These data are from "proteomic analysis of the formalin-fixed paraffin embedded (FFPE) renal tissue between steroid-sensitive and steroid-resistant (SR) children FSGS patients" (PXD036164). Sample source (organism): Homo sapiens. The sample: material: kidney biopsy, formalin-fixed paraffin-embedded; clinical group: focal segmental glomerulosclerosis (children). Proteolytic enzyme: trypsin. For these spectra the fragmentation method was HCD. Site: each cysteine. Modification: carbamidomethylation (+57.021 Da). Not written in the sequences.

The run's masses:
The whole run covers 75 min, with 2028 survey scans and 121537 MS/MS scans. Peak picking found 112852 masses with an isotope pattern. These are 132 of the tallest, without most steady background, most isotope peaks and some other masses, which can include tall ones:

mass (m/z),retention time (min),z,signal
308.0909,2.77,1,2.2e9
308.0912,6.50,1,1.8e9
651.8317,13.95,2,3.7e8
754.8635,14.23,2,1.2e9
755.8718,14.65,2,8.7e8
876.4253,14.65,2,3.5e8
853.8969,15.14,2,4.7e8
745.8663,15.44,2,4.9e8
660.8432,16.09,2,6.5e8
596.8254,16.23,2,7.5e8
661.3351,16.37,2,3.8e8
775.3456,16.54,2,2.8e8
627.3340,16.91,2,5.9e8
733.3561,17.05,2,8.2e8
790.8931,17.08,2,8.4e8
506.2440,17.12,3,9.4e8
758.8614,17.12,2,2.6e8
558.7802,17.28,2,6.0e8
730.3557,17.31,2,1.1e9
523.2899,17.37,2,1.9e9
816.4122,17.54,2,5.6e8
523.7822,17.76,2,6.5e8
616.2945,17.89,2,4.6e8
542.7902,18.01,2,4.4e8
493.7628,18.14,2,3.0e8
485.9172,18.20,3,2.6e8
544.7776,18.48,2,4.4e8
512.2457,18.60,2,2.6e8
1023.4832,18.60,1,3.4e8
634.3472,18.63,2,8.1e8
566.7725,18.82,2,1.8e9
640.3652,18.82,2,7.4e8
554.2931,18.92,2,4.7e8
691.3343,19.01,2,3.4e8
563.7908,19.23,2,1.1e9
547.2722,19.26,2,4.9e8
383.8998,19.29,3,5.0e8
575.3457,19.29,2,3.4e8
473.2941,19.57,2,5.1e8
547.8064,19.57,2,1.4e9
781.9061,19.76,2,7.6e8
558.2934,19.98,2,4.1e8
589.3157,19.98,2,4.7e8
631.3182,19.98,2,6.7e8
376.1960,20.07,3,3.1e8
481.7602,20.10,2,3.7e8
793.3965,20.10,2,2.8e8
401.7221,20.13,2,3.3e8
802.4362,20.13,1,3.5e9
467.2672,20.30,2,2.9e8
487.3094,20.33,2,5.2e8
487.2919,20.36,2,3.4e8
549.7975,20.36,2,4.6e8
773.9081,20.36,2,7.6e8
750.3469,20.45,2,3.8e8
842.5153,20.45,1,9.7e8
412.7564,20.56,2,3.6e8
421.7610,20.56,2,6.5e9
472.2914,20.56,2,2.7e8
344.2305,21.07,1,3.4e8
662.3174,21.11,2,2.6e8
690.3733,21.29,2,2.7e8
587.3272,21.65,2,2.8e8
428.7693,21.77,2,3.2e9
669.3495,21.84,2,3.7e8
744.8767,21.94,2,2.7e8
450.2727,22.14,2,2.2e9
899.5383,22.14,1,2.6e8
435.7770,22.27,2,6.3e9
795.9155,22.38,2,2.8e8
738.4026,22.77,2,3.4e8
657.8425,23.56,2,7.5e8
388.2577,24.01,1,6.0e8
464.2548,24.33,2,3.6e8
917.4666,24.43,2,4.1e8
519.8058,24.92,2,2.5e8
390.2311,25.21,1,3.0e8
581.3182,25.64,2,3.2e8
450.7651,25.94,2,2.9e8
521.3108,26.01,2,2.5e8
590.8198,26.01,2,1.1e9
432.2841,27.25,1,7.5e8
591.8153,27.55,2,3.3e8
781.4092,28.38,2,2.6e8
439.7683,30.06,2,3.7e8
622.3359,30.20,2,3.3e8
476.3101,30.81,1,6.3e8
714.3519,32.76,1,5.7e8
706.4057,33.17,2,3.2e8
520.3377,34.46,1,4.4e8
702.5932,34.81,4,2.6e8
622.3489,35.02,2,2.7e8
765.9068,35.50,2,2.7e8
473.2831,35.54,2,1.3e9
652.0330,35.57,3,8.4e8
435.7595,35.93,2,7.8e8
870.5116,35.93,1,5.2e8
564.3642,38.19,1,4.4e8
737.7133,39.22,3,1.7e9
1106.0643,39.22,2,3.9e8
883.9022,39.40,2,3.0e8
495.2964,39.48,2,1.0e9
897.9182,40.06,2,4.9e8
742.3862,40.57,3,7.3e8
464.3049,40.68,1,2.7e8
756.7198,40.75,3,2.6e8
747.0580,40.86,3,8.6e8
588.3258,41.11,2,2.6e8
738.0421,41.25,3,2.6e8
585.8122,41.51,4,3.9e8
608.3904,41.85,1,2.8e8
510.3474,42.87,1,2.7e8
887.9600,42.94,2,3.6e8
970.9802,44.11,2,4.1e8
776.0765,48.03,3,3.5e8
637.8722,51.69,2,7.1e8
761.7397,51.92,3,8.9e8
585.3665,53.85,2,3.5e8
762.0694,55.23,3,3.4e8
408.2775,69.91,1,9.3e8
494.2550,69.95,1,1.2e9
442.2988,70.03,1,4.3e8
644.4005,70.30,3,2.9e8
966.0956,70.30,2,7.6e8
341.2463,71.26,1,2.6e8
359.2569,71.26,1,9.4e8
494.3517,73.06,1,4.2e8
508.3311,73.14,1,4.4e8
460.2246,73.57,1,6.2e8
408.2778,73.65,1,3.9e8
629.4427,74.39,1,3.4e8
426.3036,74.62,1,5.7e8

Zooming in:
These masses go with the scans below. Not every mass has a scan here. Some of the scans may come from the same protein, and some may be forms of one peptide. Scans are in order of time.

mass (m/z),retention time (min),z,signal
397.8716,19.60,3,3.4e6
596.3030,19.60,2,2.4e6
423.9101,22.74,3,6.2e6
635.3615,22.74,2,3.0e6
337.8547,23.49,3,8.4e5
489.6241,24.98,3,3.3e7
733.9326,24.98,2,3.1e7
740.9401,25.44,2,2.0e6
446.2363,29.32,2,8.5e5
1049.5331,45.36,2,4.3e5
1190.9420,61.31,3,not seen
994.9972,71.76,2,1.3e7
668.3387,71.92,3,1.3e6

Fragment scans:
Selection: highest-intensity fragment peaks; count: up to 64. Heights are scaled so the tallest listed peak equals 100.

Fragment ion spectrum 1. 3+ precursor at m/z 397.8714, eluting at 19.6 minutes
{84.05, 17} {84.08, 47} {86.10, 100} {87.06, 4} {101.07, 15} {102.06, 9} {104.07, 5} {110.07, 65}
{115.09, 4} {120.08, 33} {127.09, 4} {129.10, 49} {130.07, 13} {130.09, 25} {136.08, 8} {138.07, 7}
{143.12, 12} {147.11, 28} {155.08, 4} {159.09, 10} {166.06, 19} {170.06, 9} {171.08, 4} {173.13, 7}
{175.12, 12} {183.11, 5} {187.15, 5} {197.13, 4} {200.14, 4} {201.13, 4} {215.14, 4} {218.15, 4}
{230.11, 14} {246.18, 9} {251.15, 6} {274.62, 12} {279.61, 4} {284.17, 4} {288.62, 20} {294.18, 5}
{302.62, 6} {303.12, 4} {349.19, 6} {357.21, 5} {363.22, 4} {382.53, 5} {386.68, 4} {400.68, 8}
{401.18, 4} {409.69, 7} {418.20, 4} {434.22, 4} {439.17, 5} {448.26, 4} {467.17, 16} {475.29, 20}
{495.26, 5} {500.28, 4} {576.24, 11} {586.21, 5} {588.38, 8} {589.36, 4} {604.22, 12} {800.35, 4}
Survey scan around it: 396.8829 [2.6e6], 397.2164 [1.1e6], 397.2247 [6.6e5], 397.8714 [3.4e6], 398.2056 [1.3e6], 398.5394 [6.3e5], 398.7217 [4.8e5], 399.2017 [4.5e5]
Top candidate: (fo)-HWDHLTQVK
Conf.: 85%
Also possible: something unlisted, probability 15%
Interpreted peaks:
- 84.05: Q-NH3 immonium
- 84.08: K-NH3 immonium
- 86.10: L/I immonium
- 101.07: Q immonium
- 110.07: H immonium
- 129.10: y1-H2O
- 130.09: y1-NH3
- 138.07: a1
- 147.11: y1
- 159.09: W immonium
- 166.06: b1
- 187.15: internal LT-CO
- 197.13: internal LT-H2O
- 215.14: internal LT
- 230.11: internal TQ
- 246.18: y2
- 302.62: b4^2
- 357.21: y3-NH3
- 363.22: y6^2
- 400.68: b6-H2O^2
- 409.69: b6^2
- 439.17: a3
- 467.17: b3
- 475.29: y4
- 576.24: a4
- 586.21: b4-H2O
- 588.38: y5
- 604.22: b4
- 800.35: b6-H2O

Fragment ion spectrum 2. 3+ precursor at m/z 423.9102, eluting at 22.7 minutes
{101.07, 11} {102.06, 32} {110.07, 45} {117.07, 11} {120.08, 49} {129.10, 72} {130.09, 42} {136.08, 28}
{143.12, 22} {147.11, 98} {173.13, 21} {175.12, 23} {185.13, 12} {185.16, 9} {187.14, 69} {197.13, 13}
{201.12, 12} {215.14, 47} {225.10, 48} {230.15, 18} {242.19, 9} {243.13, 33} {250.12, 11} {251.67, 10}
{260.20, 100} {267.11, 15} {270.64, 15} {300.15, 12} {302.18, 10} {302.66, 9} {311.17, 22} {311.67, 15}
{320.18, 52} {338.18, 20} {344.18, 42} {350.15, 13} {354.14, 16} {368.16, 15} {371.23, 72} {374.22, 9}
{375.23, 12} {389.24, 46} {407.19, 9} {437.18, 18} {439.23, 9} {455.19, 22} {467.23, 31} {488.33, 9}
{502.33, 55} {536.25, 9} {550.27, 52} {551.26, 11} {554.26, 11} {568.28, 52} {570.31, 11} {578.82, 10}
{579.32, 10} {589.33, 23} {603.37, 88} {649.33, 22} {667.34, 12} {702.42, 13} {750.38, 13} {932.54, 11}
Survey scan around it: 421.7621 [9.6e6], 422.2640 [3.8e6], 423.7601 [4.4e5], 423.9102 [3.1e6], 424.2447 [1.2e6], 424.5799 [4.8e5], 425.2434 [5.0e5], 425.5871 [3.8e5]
Top candidate: LSHETVTIELK
Conf.: 99%
Also possible: none close
Interpreted peaks:
- 102.06: E immonium
- 110.07: H immonium
- 129.10: y1-H2O
- 130.09: y1-NH3
- 147.11: y1
- 173.13: a2
- 187.14: internal TI-CO
- 197.13: internal TI-H2O
- 201.12: b2
- 215.14: internal TI
- 225.10: internal SH
- 243.13: internal IE
- 251.67: y4^2
- 260.20: y2
- 267.11: internal HE
- 320.18: b3-H2O
- 338.18: b3
- 344.18: internal TIE
- 354.14: internal SHE
- 371.23: y3-H2O
- 389.24: y3
- 439.23: a4
- 467.23: b4
- 502.33: y4
- 550.27: b5-H2O
- 568.28: b5
- 570.31: y10-NH3^2
- 578.82: y10^2
- 603.37: y5
- 649.33: b6-H2O
- 667.34: b6
- 750.38: b7-H2O
- 932.54: y8

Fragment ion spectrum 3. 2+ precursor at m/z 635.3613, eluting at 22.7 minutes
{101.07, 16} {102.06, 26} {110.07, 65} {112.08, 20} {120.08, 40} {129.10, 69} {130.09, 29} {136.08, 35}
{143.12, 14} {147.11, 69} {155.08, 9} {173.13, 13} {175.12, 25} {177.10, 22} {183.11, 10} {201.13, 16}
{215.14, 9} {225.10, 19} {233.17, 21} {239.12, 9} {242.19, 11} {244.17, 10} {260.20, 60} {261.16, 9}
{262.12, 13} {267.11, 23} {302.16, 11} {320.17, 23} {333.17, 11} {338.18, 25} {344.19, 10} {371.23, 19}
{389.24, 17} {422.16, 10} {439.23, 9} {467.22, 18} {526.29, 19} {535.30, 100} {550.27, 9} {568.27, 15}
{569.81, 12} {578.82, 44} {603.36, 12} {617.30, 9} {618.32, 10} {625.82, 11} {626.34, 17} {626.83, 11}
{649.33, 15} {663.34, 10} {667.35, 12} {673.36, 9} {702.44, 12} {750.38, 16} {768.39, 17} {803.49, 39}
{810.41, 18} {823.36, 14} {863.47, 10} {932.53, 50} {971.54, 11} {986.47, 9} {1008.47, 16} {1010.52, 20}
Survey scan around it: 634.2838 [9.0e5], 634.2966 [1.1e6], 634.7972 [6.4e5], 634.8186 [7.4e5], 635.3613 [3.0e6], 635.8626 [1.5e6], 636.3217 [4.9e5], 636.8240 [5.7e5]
The same neutral mass as scan 2, in a different charge state and at about the same time. The peaks in common include scan 2's b4, b5, b6, y1, y2, y3, y8 and y10^2.
Top candidate: LSHETVTIELK
Conf.: 99%
Also possible: none close
Interpreted peaks:
- 102.06: E immonium
- 110.07: H immonium
- 129.10: y1-H2O
- 130.09: y1-NH3
- 147.11: y1
- 173.13: a2
- 183.11: b2-H2O
- 201.13: b2
- 215.14: internal TI
- 239.12: internal HE-CO
- 242.19: y2-H2O
- 260.20: y2
- 267.11: internal HE
- 320.17: b3-H2O
- 338.18: b3
- 344.19: internal TIE
- 371.23: y3-H2O
- 389.24: y3
- 439.23: a4
- 467.22: b4
- 526.29: y9-H2O^2
- 535.30: y9^2
- 550.27: b5-H2O
- 568.27: b5
- 569.81: y10-H2O^2
- 578.82: y10^2
- 649.33: b6-H2O
- 667.35: b6
- 702.44: y6
- 750.38: b7-H2O
- 768.39: b7
- 803.49: y7
- 863.47: b8-H2O
- 932.53: y8
- 1010.52: b9

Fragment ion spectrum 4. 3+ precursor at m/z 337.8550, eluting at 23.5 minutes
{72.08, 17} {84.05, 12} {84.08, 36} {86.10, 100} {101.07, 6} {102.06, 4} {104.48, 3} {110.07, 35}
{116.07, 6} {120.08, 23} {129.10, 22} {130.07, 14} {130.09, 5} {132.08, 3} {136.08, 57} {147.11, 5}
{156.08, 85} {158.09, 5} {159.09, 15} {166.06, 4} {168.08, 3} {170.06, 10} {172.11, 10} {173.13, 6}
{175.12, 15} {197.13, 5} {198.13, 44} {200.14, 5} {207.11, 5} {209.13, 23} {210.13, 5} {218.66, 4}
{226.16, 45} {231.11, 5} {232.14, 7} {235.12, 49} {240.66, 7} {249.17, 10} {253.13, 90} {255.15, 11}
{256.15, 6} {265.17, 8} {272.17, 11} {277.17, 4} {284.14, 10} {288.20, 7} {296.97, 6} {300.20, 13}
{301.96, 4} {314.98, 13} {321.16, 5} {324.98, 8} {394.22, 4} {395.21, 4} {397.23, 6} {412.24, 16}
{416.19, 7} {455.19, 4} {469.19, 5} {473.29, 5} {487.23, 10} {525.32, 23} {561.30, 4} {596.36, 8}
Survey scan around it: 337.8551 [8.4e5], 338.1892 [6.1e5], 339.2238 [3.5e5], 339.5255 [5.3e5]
Top candidate: KPWLAYPH
Conf.: 99%
Also possible: none close
Interpreted peaks:
- 84.08: K-NH3 immonium
- 86.10: L/I immonium
- 110.07: H immonium
- 136.08: Y immonium
- 156.08: y1
- 159.09: W immonium
- 209.13: b2-NH3
- 226.16: b2
- 235.12: y2-H2O
- 253.13: y2
- 256.15: internal PW-CO
- 284.14: internal PW
- 394.22: b3-H2O
- 395.21: b3-NH3
- 397.23: internal PWL
- 412.24: b3
- 416.19: y3
- 487.23: y4
- 525.32: b4
- 596.36: b5

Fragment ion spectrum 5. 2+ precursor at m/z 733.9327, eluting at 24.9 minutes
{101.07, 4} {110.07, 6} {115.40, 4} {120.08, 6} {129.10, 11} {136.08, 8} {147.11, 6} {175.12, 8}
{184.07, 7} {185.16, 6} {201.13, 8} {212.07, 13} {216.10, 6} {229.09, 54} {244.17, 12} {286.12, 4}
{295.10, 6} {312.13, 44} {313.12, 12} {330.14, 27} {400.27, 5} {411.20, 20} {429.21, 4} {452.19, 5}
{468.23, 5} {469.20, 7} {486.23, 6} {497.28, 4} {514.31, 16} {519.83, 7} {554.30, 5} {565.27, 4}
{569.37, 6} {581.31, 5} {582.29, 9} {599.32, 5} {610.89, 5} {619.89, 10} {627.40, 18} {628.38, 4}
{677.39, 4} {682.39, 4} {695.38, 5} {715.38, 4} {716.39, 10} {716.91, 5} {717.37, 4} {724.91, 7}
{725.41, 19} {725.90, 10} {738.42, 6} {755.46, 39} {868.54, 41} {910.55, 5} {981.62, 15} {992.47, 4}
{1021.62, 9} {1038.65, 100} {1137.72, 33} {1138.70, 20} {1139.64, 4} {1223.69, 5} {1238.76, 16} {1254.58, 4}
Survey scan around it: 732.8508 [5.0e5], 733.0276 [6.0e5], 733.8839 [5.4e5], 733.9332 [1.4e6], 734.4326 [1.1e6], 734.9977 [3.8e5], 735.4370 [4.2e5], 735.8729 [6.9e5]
Top candidate: NNTVGLIQLNRPK
Conf.: 99%
Also possible: none close
Interpreted peaks:
- 101.07: Q immonium
- 129.10: y1-H2O
- 147.11: y1
- 212.07: b2-NH3
- 216.10: internal NT
- 229.09: b2
- 244.17: y2
- 312.13: b3-H2O
- 313.12: b3-NH3
- 330.14: b3
- 400.27: y3
- 411.20: b4-H2O
- 429.21: b4
- 468.23: b5-H2O
- 469.20: b5-NH3
- 486.23: b5
- 497.28: y4-NH3
- 514.31: y4
- 519.83: y9^2
- 581.31: b6-H2O
- 582.29: b6-NH3
- 599.32: b6
- 610.89: y11-H2O^2
- 619.89: y11^2
- 627.40: y5
- 695.38: b7-NH3
- 725.41: precursor-NH3^2
- 738.42: y6-NH3
- 755.46: y6
- 868.54: y7
- 981.62: y8
- 1021.62: y9-NH3
- 1038.65: y9
- 1137.72: y10
- 1223.69: b11
- 1238.76: y11

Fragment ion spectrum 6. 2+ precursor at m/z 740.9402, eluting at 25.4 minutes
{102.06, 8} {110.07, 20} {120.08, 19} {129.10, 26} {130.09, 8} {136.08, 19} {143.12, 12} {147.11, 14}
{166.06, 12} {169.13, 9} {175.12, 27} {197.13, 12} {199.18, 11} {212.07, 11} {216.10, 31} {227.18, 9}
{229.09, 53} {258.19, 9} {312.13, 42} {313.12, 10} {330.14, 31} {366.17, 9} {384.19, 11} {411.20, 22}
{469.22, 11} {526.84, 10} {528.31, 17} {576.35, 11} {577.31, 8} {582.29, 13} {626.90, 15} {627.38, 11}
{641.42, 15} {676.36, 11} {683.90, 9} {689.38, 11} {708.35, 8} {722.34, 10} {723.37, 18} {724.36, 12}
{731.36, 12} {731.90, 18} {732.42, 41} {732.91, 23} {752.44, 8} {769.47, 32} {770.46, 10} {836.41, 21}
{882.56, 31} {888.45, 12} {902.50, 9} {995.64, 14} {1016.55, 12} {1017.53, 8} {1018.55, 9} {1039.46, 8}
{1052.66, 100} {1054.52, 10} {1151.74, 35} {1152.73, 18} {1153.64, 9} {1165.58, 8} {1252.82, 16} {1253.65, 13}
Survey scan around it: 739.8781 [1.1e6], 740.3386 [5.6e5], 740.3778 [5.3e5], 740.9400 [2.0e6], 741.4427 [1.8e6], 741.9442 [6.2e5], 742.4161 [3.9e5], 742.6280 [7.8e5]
Relative to scan 5, this peptide measures about 14.02 Da heavier. Recurring here: that scan's b2, b3 and y1. Shifted by that mass: that scan's y5 to 641.42, y6 to 769.47, y7 to 882.56, y8 to 995.64, y9 to 1052.66.
Top candidate: NNTVGLIQLNR(me)PK
Conf.: 65%
Also possible: NNTVGLIQLNRPK(me), probability 5%; something unlisted, probability 30%
The doubt is over which residue is modified.
Interpreted peaks (first sequence):
- 129.10: y1-H2O
- 130.09: y1-NH3
- 147.11: y1
- 199.18: internal LI-CO
- 212.07: b2-NH3
- 216.10: internal NT
- 227.18: internal LI
- 229.09: b2
- 312.13: b3-H2O
- 330.14: b3
- 411.20: b4-H2O
- 526.84: y9^2
- 582.29: b6-NH3
- 626.90: y11^2
- 641.42: y5
- 732.42: precursor-NH3^2
- 752.44: y6-NH3
- 769.47: y6
- 882.56: y7
- 995.64: y8
- 1052.66: y9
- 1151.74: y10

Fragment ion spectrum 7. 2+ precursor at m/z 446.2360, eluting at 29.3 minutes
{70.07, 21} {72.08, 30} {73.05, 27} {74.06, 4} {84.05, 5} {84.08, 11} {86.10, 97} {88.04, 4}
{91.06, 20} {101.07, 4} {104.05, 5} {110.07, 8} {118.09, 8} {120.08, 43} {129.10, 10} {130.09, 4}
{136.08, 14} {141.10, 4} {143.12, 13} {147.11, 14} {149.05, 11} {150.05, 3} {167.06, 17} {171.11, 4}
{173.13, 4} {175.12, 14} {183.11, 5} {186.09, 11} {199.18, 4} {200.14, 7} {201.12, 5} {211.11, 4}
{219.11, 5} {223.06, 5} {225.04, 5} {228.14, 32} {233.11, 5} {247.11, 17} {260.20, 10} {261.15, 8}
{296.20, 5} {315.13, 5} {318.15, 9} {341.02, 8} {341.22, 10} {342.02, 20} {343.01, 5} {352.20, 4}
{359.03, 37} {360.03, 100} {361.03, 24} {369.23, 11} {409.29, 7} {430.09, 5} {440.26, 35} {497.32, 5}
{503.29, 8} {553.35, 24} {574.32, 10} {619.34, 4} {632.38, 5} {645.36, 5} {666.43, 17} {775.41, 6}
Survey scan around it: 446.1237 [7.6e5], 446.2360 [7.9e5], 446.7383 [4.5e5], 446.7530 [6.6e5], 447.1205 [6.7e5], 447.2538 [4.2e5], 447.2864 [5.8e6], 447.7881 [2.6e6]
Top candidate: (fo)-AFAAGADIK
Conf.: 60%
Also possible: something unlisted, probability 40%
Interpreted peaks:
- 84.08: K-NH3 immonium
- 86.10: L/I immonium
- 88.04: D immonium
- 120.08: F immonium
- 129.10: y1-H2O
- 130.09: y1-NH3
- 147.11: y1
- 219.11: a2
- 247.11: b2
- 260.20: y2
- 315.13: internal AGAD
- 318.15: b3
- 503.29: y5
- 574.32: y6
- 645.36: y7
- 775.41: y8-NH3

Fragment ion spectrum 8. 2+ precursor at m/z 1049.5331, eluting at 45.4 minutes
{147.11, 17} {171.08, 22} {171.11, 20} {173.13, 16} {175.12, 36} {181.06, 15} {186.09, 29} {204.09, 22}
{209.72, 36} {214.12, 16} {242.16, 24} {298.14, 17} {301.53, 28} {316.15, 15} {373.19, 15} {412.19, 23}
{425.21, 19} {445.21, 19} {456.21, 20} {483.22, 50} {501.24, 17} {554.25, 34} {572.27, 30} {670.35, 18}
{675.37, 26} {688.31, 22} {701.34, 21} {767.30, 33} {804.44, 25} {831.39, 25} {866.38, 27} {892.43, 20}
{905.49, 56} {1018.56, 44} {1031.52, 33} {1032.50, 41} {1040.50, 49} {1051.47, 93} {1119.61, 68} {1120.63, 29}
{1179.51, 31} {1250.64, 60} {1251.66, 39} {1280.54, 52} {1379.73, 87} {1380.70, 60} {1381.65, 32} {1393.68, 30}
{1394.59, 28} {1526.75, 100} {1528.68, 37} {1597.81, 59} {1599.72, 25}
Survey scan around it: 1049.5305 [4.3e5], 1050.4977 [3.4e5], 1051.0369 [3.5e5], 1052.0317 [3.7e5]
Top candidate: ESVNAAFEMTLTEGSK(me)LEK
Conf.: 55%
Also possible: ESVNAAFEMTLTE(me)GSKLEK, probability 15%; ESVNAAFEMTLTEGSKLE(me)K, probability 15%
The doubt is over which residue is modified.
Interpreted peaks (first sequence):
- 147.11: y1
- 298.14: b3-H2O
- 316.15: b3
- 412.19: b4-H2O
- 483.22: b5-H2O
- 501.24: b5
- 554.25: b6-H2O
- 572.27: b6
- 701.34: b7-H2O
- 804.44: y7
- 905.49: y8
- 1018.56: y9
- 1040.50: precursor-H2O^2
- 1119.61: y10
- 1379.73: y12
- 1526.75: y13
- 1597.81: y14

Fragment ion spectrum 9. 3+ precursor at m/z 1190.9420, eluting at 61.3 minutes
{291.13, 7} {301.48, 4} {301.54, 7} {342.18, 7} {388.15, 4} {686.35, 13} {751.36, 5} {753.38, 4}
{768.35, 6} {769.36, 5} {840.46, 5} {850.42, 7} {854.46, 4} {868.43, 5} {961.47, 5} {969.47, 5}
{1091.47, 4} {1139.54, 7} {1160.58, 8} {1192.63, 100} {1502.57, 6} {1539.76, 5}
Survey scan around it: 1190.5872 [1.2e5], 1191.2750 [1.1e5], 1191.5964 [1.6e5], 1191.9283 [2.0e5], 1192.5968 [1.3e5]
Top candidate: no peptide assigned

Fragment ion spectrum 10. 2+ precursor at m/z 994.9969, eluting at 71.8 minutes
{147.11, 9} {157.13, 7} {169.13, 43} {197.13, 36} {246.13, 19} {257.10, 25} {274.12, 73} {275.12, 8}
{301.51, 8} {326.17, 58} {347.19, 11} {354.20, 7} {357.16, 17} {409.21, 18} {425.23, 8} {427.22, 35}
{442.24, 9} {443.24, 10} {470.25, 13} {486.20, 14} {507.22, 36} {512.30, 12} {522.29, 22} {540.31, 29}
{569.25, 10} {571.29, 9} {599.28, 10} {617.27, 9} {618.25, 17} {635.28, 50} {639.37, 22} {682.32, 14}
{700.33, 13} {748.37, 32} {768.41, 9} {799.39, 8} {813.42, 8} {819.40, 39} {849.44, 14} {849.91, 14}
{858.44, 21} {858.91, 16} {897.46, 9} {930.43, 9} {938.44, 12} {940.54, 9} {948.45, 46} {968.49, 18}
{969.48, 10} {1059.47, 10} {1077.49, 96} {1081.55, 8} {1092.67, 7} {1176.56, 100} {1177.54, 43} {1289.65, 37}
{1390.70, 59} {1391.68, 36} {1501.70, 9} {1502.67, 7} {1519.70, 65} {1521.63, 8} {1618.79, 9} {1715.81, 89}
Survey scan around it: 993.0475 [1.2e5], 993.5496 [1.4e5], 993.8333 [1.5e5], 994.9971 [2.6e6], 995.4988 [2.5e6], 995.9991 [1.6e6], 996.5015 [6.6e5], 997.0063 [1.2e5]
Top candidate: ICPVETLVEEAIQCAEK
Conf.: 99%
Also possible: none close
Interpreted peaks:
- 147.11: y1
- 169.13: internal PV-CO
- 197.13: internal PV
- 246.13: a2
- 274.12: b2
- 326.17: internal PVE
- 347.19: y3
- 357.16: internal CPV
- 427.22: internal PVET
- 470.25: b4
- 486.20: internal CPVE
- 507.22: y4
- 540.31: internal PVETL
- 571.29: a5
- 599.28: b5
- 617.27: y5-H2O
- 618.25: y5-NH3
- 635.28: y5
- 639.37: internal PVETLV
- 682.32: b6-H2O
- 700.33: b6
- 748.37: y6
- 813.42: b7
- 819.40: y7
- 849.44: y15-H2O^2
- 849.91: y15-NH3^2
- 858.44: y15^2
- 930.43: y8-H2O
- 938.44: y16^2
- 948.45: y8
- 1059.47: y9-H2O
- 1077.49: y9
- 1176.56: y10
- 1289.65: y11
- 1390.70: y12
- 1501.70: y13-H2O
- 1519.70: y13
- 1618.79: y14

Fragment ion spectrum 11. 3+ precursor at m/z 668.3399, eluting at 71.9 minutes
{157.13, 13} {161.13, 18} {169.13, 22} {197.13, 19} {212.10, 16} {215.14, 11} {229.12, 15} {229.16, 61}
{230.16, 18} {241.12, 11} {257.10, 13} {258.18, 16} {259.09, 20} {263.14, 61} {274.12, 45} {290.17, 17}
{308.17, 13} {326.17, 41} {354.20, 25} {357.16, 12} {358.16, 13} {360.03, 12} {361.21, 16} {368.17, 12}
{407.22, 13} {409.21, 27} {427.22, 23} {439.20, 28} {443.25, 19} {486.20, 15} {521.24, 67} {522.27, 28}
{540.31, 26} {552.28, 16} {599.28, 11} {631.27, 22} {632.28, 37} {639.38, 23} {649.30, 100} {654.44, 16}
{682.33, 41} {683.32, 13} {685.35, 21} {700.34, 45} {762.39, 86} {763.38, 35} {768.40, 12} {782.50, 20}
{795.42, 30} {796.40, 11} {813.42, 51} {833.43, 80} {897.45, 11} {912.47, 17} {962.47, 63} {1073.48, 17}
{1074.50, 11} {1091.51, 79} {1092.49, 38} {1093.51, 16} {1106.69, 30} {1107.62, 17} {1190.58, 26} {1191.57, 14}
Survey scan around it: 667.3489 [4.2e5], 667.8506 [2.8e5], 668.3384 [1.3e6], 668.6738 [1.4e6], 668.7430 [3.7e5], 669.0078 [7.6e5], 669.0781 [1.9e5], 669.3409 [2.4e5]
Against scan 10, this peptide measures about 14.02 Da heavier. Recurring here: scan 10's b2, b5, b6 and b7. Moved by the same mass: scan 10's y1 to 161.13, y3 to 361.21, y4 to 521.24, y5 to 649.30, y6 to 762.39.
Top candidate: ICPVETLVEEAIQCAEK(me)
Conf.: 80%
Also possible: ICPVETLVEEAIQCAE(me)K, probability 10%
The doubt is over which residue is modified.
Interpreted peaks (first sequence):
- 161.13: y1
- 169.13: internal PV-CO
- 197.13: internal PV
- 215.14: internal TL
- 259.09: internal EE
- 274.12: b2
- 290.17: y2
- 326.17: internal PVE
- 357.16: internal CPV
- 358.16: internal VEE
- 361.21: y3
- 427.22: internal PVET
- 521.24: y4
- 540.31: internal PVETL
- 599.28: b5
- 632.28: y5-NH3
- 649.30: y5
- 682.33: b6-H2O
- 700.34: b6
- 762.39: y6
- 813.42: b7
- 833.43: y7
- 962.47: y8
- 1091.51: y9
- 1190.58: y10

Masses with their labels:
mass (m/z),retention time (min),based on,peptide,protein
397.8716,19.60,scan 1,(fo)-HWDHLTQVK,ECHS1
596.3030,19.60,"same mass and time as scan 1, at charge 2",(fo)-HWDHLTQVK,ECHS1
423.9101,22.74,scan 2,LSHETVTIELK,SNRPD1
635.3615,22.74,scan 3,LSHETVTIELK,SNRPD1
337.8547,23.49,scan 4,KPWLAYPH,PCYOX1
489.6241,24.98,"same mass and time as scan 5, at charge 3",NNTVGLIQLNRPK,ECHS1
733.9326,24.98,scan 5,NNTVGLIQLNRPK,ECHS1
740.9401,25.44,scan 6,NNTVGLIQLNR(me)PK (uncertain),"ECHS1, if the peptide is right"
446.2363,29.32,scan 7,(fo)-AFAAGADIK (uncertain),"ECHS1, if the peptide is right"
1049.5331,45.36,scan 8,ESVNAAFEMTLTEGSK(me)LEK (site uncertain),ECHS1
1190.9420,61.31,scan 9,not assigned,-
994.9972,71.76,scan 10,ICPVETLVEEAIQCAEK,ECHS1
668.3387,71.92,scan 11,ICPVETLVEEAIQCAEK(me) (site uncertain),ECHS1

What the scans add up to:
- Scans 1, 5, 8, 10 and 11: 4 peptides of Enoyl-CoA hydratase, mitochondrial (ECHS1, P30084). These scans cover residues 44-56, 119-127, 212-228 and 242-260 of its 290 residues. Scans 6 and 7 may belong here too.